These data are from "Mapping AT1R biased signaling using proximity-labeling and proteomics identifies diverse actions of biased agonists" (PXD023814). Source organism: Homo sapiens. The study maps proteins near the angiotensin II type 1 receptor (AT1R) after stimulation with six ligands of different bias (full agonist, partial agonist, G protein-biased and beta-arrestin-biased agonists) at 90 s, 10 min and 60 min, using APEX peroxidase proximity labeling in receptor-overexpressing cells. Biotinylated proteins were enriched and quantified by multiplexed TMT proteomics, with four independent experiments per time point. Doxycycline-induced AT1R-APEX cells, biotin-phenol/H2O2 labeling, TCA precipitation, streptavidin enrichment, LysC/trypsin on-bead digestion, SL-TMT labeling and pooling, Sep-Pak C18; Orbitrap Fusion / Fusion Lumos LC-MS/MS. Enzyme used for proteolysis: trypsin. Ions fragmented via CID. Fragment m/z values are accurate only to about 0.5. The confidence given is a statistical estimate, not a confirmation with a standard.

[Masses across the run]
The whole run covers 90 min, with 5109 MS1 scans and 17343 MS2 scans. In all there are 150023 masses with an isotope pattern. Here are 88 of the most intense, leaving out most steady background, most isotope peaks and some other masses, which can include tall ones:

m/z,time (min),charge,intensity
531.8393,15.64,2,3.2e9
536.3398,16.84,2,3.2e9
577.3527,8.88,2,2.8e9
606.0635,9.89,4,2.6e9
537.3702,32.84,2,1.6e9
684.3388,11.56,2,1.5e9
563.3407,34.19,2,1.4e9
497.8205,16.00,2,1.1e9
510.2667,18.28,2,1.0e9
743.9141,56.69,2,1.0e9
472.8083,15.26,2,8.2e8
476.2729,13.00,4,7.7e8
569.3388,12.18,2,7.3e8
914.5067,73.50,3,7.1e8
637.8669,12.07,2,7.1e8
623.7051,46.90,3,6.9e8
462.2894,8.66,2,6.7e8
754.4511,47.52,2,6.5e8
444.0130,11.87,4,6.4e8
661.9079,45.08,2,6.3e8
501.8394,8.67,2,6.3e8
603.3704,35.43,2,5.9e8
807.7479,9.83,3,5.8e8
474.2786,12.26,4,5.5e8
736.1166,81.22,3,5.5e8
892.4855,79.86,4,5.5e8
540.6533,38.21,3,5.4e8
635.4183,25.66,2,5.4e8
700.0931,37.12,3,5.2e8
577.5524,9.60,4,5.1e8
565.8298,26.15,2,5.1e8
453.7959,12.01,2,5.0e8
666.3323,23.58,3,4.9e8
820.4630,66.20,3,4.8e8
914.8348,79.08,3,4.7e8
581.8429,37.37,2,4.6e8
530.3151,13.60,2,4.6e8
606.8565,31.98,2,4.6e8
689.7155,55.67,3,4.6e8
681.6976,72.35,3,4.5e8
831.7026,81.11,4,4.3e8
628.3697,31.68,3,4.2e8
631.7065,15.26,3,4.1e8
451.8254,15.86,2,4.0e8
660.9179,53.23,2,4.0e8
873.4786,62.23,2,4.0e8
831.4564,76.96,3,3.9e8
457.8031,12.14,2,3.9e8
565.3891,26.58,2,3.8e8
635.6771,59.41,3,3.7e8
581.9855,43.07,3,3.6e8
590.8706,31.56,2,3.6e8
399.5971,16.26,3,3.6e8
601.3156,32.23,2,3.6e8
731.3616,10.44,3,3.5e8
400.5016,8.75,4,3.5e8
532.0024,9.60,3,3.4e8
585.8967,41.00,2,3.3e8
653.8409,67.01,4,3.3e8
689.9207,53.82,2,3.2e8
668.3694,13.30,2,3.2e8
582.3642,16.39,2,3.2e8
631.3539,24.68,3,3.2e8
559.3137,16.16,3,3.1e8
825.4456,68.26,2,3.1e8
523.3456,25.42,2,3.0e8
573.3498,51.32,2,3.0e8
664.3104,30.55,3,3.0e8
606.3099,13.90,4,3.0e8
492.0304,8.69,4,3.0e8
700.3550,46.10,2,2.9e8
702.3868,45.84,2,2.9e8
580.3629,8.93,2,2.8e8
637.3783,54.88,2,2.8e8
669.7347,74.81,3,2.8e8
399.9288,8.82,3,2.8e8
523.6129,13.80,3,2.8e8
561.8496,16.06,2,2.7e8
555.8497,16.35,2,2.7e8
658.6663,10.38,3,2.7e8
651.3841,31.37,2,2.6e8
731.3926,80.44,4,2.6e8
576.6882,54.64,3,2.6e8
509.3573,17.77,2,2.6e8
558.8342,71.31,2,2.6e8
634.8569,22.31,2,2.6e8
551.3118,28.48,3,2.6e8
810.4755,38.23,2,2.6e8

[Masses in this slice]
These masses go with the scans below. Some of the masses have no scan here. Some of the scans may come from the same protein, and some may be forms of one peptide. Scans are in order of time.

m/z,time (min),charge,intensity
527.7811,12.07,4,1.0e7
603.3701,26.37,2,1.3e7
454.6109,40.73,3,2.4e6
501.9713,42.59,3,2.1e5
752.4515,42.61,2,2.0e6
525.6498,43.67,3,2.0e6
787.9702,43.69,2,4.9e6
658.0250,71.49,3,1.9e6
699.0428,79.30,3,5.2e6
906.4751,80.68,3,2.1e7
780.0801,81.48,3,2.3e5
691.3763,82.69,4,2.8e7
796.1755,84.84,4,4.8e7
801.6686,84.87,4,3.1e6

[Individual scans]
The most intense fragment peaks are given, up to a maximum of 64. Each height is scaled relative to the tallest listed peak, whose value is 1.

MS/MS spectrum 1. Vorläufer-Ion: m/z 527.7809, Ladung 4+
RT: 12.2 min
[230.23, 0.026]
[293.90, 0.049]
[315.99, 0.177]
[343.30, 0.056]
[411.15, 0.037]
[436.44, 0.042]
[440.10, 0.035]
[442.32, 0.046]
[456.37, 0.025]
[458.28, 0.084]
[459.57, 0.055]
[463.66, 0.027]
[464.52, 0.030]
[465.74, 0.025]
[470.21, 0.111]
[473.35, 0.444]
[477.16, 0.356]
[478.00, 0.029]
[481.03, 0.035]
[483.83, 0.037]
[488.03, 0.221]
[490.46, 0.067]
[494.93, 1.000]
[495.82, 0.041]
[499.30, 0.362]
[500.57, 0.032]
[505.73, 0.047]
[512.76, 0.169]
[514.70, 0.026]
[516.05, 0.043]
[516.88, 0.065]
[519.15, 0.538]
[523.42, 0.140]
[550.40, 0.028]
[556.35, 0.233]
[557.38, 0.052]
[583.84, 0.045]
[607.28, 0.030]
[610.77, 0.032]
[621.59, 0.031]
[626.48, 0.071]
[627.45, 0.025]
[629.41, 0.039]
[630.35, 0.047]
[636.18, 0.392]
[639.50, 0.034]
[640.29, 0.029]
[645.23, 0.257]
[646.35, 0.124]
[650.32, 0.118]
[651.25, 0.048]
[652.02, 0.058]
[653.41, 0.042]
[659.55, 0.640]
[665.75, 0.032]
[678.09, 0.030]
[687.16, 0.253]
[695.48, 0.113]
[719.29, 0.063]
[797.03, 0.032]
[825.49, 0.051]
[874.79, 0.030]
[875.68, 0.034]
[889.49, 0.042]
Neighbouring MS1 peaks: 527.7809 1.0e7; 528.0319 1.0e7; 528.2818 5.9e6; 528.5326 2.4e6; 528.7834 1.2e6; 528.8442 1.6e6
Suggested sequence: no confident match

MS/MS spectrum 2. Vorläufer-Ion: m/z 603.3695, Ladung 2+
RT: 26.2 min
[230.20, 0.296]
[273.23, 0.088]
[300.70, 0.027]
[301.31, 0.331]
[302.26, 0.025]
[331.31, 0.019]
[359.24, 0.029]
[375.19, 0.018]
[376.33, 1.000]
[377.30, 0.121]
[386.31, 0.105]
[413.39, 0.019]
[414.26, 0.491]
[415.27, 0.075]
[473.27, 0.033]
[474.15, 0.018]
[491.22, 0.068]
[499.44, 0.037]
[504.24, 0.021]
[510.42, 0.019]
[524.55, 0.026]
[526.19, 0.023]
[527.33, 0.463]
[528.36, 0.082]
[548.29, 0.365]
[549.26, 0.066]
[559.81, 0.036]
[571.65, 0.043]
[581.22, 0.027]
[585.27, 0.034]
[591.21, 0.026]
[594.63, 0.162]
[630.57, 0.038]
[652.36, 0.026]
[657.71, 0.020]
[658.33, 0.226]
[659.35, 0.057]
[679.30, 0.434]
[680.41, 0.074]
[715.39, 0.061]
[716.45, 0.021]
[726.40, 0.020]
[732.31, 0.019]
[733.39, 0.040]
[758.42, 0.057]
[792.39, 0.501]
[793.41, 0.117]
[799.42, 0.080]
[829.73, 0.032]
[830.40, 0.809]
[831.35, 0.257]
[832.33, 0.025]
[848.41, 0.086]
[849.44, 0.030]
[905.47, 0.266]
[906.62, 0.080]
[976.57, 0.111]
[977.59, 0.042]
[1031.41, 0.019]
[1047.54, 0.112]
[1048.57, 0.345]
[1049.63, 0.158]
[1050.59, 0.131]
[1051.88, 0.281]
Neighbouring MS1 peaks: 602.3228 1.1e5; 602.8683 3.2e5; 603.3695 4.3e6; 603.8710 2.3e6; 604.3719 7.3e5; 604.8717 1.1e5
Suggested sequence: (tmt)-AILMGDK(tmt), very strong
Source protein: Heat shock 70 kDa protein 1A (HSPA1A, P0DMV8) (or a close relative)
Peak labels: 376.33 -> y1 | 491.22 -> y2 | 548.29 -> y3 | 679.30 -> y4 | 792.39 -> y5 | 905.47 -> y6 | 301.31 -> b1 | 414.26 -> b2 | 527.33 -> b3 | 658.33 -> b4 | 715.39 -> b5 | 830.40 -> b6 | 359.24 -> y1-17 | 473.27 -> y2-18 | 273.23 -> a1 | 386.31 -> a2 | 499.44 -> a3 | 594.63 -> precursor-18^2 | 377.30 -> y1 iso1 | 415.27 -> b2 iso1 | 528.36 -> b3 iso1 | 549.26 -> y3 iso1 | 659.35 -> b4 iso1 | 680.41 -> y4 iso1 | 716.45 -> b5 iso1 | 793.41 -> y5 iso1 | 831.35 -> b6 iso1 | 906.62 -> y6 iso1

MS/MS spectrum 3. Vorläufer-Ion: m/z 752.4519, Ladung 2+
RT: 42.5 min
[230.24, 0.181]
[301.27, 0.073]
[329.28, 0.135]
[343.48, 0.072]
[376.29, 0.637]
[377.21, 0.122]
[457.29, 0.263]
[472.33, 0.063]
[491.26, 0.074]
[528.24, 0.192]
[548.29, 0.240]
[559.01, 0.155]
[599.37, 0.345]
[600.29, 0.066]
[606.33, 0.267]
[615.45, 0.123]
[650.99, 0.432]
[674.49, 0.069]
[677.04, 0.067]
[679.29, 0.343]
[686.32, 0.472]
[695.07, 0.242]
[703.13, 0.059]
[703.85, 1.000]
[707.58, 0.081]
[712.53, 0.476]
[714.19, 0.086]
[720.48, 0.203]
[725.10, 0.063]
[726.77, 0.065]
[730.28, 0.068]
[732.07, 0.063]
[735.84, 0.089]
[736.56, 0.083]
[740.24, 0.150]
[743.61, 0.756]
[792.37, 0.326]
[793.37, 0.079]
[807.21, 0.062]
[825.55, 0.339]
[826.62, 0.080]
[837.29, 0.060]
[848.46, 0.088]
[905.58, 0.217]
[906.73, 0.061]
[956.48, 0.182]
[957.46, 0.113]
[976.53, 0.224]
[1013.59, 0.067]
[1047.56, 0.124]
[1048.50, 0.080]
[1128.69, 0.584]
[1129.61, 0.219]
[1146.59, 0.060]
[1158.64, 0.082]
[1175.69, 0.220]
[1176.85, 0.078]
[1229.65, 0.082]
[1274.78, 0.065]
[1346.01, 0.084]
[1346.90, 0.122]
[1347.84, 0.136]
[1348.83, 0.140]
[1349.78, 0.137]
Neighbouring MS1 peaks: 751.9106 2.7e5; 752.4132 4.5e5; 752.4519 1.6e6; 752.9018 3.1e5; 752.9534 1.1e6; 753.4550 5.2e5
Compared with scan 2, the neutral mass is about 298.16 Da heavier. Shared peaks include that scan's y1, y2, y3, y4, y5 and y6. Moved by the same mass: that scan's b1 to 599.37 (b4 here), b2 to 712.53 (b5 here), b3 to 825.55 (b6 here), b4 to 956.48 (b7 here), b5 to 1013.59 (b8 here).
Suggested sequence: (tmt)-VQAAILMGDK(tmt), very strong
Source protein: Heat shock 70 kDa protein 1A (HSPA1A, P0DMV8) (or a close relative)
Peak labels: 376.29 -> y1 | 491.26 -> y2 | 548.29 -> y3 | 679.29 -> y4 | 792.37 -> y5 | 905.58 -> y6 | 976.53 -> y7 | 1047.56 -> y8 | 1175.69 -> y9 | 329.28 -> b1 | 457.29 -> b2 | 528.24 -> b3 | 599.37 -> b4 | 712.53 -> b5 | 825.55 -> b6 | 956.48 -> b7 | 1013.59 -> b8 | 1128.69 -> b9 | 1158.64 -> y9-17 | 301.27 -> a1 | 743.61 -> precursor-18^2 | 377.21 -> y1 iso1 | 600.29 -> b4 iso1 | 793.37 -> y5 iso1 | 826.62 -> b6 iso1 | 906.73 -> y6 iso1 | 957.46 -> b7 iso1 | 1048.50 -> y8 iso1 | 1129.61 -> b9 iso1 | 1176.85 -> y9 iso1

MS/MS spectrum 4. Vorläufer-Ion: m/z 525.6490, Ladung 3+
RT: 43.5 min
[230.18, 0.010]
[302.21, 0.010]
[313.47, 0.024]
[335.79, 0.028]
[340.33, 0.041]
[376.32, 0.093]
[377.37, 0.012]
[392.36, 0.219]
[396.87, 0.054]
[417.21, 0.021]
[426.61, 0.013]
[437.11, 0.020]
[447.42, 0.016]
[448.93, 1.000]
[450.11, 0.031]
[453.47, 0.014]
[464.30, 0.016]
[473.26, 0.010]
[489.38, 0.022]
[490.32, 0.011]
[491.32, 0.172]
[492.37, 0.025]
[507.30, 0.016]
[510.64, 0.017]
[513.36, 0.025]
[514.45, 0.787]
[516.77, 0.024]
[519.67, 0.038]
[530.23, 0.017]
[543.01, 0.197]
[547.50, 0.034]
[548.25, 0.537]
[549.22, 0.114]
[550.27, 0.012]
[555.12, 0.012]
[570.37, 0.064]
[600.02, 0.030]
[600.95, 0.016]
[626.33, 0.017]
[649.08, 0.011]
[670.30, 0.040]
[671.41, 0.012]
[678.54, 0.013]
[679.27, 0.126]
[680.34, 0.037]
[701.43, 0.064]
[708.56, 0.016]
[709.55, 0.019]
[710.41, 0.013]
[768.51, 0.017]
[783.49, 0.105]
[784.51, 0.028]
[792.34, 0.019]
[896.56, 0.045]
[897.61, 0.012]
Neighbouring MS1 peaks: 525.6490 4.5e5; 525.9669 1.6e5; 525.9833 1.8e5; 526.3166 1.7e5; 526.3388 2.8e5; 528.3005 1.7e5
Compared with scan 3, the neutral mass is about 71.04 Da heavier. The peaks in common include that scan's y1, y2, y3 and y4. Moved by the same mass: scan 3's b4 to 670.30 (b5 here), b5 to 783.49 (b6 here), b6 to 896.56 (b7 here).
Suggested sequence: (tmt)-AVQAAILMGDK(tmt), very strong
Source protein: Heat shock 70 kDa protein 1A (HSPA1A, P0DMV8) (or a close relative)
Peak labels: 376.32 -> y1 | 491.32 -> y2 | 548.25 -> y3 | 679.27 -> y4 | 340.33 -> y4^2 | 396.87 -> y5^2 | 670.30 -> b5 | 335.79 -> b5^2 | 783.49 -> b6 | 392.36 -> b6^2 | 896.56 -> b7 | 448.93 -> b7^2 | 514.45 -> b8^2 | 543.01 -> b9^2 | 377.37 -> y1 iso1 | 492.37 -> y2 iso1 | 549.22 -> y3 iso1 | 671.41 -> b5 iso1 | 680.34 -> y4 iso1 | 784.51 -> b6 iso1 | 897.61 -> b7 iso1

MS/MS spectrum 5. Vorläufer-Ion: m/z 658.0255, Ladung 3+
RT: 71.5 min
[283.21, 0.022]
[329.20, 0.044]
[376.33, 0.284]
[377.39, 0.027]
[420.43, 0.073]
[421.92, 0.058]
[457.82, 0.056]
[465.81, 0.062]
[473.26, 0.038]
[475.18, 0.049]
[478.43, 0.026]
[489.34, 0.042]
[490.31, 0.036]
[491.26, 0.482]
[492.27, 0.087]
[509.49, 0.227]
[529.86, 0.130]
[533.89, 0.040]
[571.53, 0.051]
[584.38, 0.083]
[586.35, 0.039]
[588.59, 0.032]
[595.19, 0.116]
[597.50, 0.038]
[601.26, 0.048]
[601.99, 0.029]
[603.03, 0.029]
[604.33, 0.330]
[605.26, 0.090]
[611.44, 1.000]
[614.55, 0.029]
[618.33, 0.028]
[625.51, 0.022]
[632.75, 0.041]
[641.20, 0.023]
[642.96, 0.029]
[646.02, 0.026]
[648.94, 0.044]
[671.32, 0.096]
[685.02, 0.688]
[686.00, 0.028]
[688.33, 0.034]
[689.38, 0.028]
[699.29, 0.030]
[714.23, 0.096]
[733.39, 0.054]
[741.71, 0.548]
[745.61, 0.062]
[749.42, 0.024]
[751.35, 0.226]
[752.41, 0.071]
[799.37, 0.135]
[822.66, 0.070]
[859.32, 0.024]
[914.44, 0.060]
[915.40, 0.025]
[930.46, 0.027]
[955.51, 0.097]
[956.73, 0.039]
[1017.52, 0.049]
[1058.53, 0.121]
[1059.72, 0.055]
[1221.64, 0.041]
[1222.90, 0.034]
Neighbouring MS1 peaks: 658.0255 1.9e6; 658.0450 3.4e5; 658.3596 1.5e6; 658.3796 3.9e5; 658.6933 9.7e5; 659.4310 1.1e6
Suggested sequence: (tmt)-QLIDC(cam)AQYFLDK(tmt), very strong
Source protein: Guanine nucleotide-binding protein G(s) subunit alpha isoforms short (GNAS, P63092)
Peak labels: 491.26 -> y2 | 604.33 -> y3 | 914.44 -> y5 | 584.38 -> b3 | 930.46 -> b6 | 465.81 -> b6^2 | 1058.53 -> b7 | 529.86 -> b7^2 | 1221.64 -> b8 | 611.44 -> b8^2 | 685.02 -> b9^2 | 741.71 -> b10^2 | 473.26 -> y2-18 | 586.35 -> y3-18 | 733.39 -> y4-18 | 671.32 -> a4 | 376.33 -> y1 or y4^2 | 751.35 -> y4 or y10^2 | 492.27 -> y2 iso1 | 605.26 -> y3 iso1 | 915.40 -> y5 iso1 | 1059.72 -> b7 iso1

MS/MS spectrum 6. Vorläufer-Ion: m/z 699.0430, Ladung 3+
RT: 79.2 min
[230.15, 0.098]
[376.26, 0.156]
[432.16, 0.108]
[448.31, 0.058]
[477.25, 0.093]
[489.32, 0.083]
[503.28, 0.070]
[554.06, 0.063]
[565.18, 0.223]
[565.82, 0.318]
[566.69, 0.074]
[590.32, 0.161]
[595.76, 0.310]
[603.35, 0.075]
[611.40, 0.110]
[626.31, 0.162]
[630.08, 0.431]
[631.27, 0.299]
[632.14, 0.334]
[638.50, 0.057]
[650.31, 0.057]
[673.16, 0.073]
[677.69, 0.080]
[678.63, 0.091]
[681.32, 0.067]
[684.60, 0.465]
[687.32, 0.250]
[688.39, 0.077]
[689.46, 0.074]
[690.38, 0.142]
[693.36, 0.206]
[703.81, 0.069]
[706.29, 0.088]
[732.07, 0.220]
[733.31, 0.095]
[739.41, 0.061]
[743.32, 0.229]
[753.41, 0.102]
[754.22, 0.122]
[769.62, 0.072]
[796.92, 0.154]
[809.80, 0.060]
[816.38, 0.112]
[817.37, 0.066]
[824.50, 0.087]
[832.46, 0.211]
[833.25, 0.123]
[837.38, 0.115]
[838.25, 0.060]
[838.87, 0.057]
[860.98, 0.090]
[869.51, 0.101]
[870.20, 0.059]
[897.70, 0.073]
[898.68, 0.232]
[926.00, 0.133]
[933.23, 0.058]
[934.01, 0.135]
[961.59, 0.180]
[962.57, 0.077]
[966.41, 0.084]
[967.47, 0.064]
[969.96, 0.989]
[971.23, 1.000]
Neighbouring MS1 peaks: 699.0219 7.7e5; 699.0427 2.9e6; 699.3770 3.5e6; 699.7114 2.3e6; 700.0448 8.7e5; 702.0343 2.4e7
Suggested sequence: (tmt)-AFYPEEISSMVLTK(tmt) and a sodium ion in place of a proton (+21.982 Da), position not fixed by the fragments, strong
Source protein: Heat shock 70 kDa protein 1A (HSPA1A, P0DMV8) (or a close relative)
Peak labels: 376.26 -> y1 | 477.25 -> y2 | 590.32 -> y3 | 630.08 -> y9^2 | 743.32 -> y11^2 | 824.50 -> y12^2 | 448.31 -> b2 | 611.40 -> b3 | 837.38 -> b5 | 638.50 -> b9^2 | 703.81 -> b10^2 | 753.41 -> b11^2 | 690.38 -> b4-18 | 693.36 -> precursor-18^3 | 838.25 -> b5 iso1

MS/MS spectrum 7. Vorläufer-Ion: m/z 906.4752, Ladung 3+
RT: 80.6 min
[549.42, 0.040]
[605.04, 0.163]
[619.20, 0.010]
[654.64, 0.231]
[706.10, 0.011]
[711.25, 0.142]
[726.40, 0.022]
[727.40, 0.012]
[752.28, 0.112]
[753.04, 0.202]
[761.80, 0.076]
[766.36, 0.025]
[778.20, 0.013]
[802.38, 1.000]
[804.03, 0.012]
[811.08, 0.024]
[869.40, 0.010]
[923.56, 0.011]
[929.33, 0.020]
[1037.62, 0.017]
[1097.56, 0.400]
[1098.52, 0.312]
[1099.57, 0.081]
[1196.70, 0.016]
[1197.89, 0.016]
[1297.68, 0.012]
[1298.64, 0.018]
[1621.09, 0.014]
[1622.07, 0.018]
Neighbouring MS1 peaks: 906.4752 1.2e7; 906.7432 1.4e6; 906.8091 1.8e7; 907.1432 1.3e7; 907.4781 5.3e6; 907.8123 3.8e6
Suggested sequence: (tmt)-YLGYPVTNAVITVPAYFNDSQR, strong
Source protein: Heat shock 70 kDa protein 1A (HSPA1A, P0DMV8)
Peak labels: 766.36 -> y6 | 1097.56 -> y9 | 549.42 -> y9^2 | 1297.68 -> y11 | 726.40 -> b4 | 605.04 -> b9^2 | 654.64 -> b10^2 | 711.25 -> b11^2 | 761.80 -> b12^2 | 811.08 -> b13^2 | 752.28 -> b12-18^2 | 802.38 -> b13-18^2 | 727.40 -> b4 iso1 | 1098.52 -> y9 iso1

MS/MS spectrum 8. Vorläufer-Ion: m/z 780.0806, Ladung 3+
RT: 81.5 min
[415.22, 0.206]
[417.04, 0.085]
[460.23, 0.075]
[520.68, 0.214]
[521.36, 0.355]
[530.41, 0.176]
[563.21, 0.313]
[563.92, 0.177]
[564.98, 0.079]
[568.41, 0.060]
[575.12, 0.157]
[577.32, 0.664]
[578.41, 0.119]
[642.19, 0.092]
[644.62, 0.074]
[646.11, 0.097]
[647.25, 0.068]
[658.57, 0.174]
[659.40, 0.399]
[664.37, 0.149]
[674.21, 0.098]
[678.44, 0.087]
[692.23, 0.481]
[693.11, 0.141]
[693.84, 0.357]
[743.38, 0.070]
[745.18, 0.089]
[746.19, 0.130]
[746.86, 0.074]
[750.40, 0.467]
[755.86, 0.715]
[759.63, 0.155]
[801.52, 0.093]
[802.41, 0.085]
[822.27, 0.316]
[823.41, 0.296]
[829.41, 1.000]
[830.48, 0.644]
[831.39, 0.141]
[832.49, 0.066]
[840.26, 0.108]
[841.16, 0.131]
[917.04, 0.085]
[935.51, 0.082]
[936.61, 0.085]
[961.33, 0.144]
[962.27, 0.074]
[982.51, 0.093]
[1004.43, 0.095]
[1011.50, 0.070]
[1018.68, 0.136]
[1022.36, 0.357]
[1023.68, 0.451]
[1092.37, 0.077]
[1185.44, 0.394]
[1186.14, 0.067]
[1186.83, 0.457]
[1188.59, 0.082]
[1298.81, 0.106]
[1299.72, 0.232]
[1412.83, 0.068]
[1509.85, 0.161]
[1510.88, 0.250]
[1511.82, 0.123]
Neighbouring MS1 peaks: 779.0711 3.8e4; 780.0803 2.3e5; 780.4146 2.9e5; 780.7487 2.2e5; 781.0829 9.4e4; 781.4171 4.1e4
Suggested sequence: (tmt)-FESVHPNIYSIYELLER, very strong
Source protein: Arf-GAP with GTPase, ANK repeat and PH domain-containing protein 1 (AGAP1, Q9UPQ3)
Peak labels: 417.04 -> y3 | 530.41 -> y4 | 659.40 -> y5 | 822.27 -> y6 | 935.51 -> y7 | 1022.36 -> y8 | 1185.44 -> y9 | 1298.81 -> y10 | 1412.83 -> y11 | 1509.85 -> y12 | 755.86 -> y12^2 | 917.04 -> y15^2 | 692.23 -> b4 | 829.41 -> b5 | 415.22 -> b5^2 | 520.68 -> b7^2 | 577.32 -> b8^2 | 658.57 -> b9^2 | 840.26 -> b12^2 | 961.33 -> b14^2 | 642.19 -> y5-17 | 575.12 -> b3-18 | 674.21 -> b4-18 | 568.41 -> b8-18^2 | 664.37 -> a4 | 693.11 -> b4 iso1 | 830.48 -> b5 iso1

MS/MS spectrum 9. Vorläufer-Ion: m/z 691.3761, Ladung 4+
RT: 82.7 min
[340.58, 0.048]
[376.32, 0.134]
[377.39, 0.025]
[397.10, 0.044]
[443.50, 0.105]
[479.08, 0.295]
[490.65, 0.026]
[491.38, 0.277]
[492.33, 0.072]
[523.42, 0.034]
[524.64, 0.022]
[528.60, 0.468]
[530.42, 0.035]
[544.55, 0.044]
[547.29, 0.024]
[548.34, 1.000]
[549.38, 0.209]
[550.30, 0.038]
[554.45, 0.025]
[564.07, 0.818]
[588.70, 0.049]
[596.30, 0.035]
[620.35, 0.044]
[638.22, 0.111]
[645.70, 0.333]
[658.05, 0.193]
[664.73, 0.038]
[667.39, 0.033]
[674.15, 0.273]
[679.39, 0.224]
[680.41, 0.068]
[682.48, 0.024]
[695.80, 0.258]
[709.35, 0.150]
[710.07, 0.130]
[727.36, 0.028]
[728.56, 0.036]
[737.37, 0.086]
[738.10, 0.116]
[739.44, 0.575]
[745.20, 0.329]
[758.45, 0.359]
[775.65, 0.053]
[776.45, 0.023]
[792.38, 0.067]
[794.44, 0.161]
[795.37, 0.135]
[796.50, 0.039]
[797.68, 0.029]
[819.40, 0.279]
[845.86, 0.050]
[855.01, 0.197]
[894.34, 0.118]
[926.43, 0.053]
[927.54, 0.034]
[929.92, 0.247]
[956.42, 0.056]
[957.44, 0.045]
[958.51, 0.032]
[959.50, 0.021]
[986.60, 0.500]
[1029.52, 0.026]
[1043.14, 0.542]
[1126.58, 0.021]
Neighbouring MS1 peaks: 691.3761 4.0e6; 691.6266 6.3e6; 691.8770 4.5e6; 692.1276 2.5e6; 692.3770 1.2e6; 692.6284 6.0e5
Compared with scan 4, the neutral mass is about 1187.55 Da heavier. Shared peaks include scan 4's y1, y2, y3 and y4. Moved by the same mass, divided by the ion's charge: scan 4's b5^2 to 929.92 (b17^2 here).
Suggested sequence: (tmt)-SINPDEAVAYGAAVQAAILMGDK(tmt), very strong
Source protein: Heat shock 70 kDa protein 1A (HSPA1A, P0DMV8) (or a close relative)
Peak labels: 376.32 -> y1 | 491.38 -> y2 | 548.34 -> y3 | 679.39 -> y4 | 792.38 -> y5 | 638.22 -> y10^2 | 737.37 -> y13^2 | 819.40 -> y14^2 | 544.55 -> b3 | 443.50 -> b6^2 | 956.42 -> b7 | 479.08 -> b7^2 | 528.60 -> b8^2 | 1126.58 -> b9 | 564.07 -> b9^2 | 674.15 -> b11^2 | 745.20 -> b13^2 | 794.44 -> b14^2 | 894.34 -> b16^2 | 929.92 -> b17^2 | 530.42 -> y3-18 | 739.44 -> b5-17 | 709.35 -> b12^2 or y12^2 | 377.39 -> y1 iso1 | 492.33 -> y2 iso1 | 549.38 -> y3 iso1 | 680.41 -> y4 iso1

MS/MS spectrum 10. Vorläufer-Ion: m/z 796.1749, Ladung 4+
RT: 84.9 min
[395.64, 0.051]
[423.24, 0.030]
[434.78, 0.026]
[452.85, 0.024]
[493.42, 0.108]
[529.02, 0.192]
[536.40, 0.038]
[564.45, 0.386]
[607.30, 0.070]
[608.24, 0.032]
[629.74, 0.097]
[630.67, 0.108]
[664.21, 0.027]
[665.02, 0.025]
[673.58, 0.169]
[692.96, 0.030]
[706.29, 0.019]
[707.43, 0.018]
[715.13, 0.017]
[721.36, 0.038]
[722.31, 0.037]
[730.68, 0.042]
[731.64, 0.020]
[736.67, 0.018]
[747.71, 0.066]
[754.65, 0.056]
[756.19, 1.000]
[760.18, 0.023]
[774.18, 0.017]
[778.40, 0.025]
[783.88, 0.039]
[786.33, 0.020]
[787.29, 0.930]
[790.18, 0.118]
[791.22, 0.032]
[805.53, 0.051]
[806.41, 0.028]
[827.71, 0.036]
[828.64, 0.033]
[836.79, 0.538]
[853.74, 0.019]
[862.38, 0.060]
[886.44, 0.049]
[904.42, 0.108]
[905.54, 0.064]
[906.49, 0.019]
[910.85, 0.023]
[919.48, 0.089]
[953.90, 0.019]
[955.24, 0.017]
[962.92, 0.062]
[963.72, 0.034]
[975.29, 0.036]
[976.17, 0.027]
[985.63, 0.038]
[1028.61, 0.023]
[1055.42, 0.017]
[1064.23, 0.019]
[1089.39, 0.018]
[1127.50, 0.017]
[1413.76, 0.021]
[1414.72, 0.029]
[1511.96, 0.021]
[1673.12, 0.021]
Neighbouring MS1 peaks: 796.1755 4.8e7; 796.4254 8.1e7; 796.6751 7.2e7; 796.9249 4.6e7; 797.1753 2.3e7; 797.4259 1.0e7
Suggested sequence: (tmt)-EAIETIVAAMSNLVPPVELANPENQFR, very strong
Source protein: Guanine nucleotide-binding protein G(s) subunit alpha isoforms short (GNAS, P63092)
Peak labels: 564.45 -> y4 | 790.18 -> y6 | 395.64 -> y6^2 | 904.42 -> y7 | 452.85 -> y7^2 | 975.29 -> y8 | 1413.76 -> y12 | 756.19 -> y13^2 | 805.53 -> y14^2 | 919.48 -> y16^2 | 985.63 -> b7 | 493.42 -> b7^2 | 529.02 -> b8^2 | 629.74 -> b10^2 | 673.58 -> b11^2 | 787.29 -> b13^2 | 836.79 -> b14^2 | 791.22 -> y6 iso1 | 905.54 -> y7 iso1 | 976.17 -> y8 iso1

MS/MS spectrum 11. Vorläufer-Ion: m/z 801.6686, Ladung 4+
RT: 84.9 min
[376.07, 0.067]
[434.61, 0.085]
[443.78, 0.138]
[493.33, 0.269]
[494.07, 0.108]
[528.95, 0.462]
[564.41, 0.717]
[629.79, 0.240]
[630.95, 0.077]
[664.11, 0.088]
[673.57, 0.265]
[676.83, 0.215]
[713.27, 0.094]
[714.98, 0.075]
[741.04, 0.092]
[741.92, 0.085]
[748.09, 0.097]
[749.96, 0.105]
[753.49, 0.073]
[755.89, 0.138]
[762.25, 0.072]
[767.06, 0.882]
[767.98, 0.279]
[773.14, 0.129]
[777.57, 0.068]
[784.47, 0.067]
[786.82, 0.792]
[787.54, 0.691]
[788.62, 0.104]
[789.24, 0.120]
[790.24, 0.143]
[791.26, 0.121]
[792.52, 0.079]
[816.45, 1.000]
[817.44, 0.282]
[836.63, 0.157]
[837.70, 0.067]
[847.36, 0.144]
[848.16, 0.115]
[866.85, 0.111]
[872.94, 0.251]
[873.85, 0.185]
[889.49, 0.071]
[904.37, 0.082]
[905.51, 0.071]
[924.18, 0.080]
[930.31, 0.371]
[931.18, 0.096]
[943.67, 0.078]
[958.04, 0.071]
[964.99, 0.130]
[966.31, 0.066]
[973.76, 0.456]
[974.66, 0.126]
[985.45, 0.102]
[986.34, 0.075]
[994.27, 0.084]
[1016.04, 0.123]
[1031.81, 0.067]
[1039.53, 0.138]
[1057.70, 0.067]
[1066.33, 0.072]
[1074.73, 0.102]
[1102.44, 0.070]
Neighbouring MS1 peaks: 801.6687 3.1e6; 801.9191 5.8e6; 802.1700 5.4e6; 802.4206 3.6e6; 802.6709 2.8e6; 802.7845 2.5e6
Suggested sequence: (tmt)-EAIETIVAAMSNLVPPVELANPENQFR with a sodium ion in place of a proton (+21.982 Da) (unlocalised), weak
Source protein: Guanine nucleotide-binding protein G(s) subunit alpha isoforms short (GNAS, P63092), if the peptide is right
Peak labels: 790.24 -> y6 | 904.37 -> y7 | 767.06 -> y13^2 | 816.45 -> y14^2 | 872.94 -> y15^2 | 930.31 -> y16^2 | 973.76 -> y17^2 | 1074.73 -> y19^2 | 985.45 -> b7 | 528.95 -> b8^2 | 786.82 -> b13^2 | 836.63 -> b14^2 | 564.41 -> y4 or b9^2 | 773.14 -> b5 or y6-17 | 986.34 -> b7 iso1

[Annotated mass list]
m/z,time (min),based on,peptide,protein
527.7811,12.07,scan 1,unknown,-
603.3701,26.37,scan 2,(tmt)-AILMGDK(tmt),HSPA1A (or a close relative)
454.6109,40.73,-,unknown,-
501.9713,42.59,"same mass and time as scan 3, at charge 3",(tmt)-VQAAILMGDK(tmt),HSPA1A (or a close relative)
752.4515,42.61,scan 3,(tmt)-VQAAILMGDK(tmt),HSPA1A (or a close relative)
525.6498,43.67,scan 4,(tmt)-AVQAAILMGDK(tmt),HSPA1A (or a close relative)
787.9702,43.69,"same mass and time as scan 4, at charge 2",(tmt)-AVQAAILMGDK(tmt),HSPA1A (or a close relative)
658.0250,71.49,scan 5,(tmt)-QLIDC(cam)AQYFLDK(tmt),GNAS
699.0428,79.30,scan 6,"(tmt)-AFYPEEISSMVLTK(tmt), carrying a sodium ion in place of a proton (+21.982 Da) at an undetermined site",HSPA1A (or a close relative)
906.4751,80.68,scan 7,(tmt)-YLGYPVTNAVITVPAYFNDSQR,HSPA1A
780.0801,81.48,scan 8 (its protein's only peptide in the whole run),(tmt)-FESVHPNIYSIYELLER,AGAP1 (rests on one peptide)
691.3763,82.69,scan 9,(tmt)-SINPDEAVAYGAAVQAAILMGDK(tmt),HSPA1A (or a close relative)
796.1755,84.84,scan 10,(tmt)-EAIETIVAAMSNLVPPVELANPENQFR,GNAS
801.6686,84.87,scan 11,(tmt)-EAIETIVAAMSNLVPPVELANPENQFR + a sodium ion in place of a proton (+21.982 Da) (site open) (only a guess),"GNAS, if the peptide is right"

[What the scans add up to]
- Scans 2, 3, 4, 6, 7 and 9: 6 peptides of Heat shock 70 kDa protein 1A (HSPA1A, P0DMV8). These scans cover residues 113-126, 134-155 and 362-384 of its 641 residues. 5 of the peptides could also come from a close relative.
- Scans 5 and 10: 2 peptides of Guanine nucleotide-binding protein G(s) subunit alpha isoforms short (GNAS, P63092). These scans cover residues 101-127 and 170-181 of its 394 residues. Scan 11 may belong here too.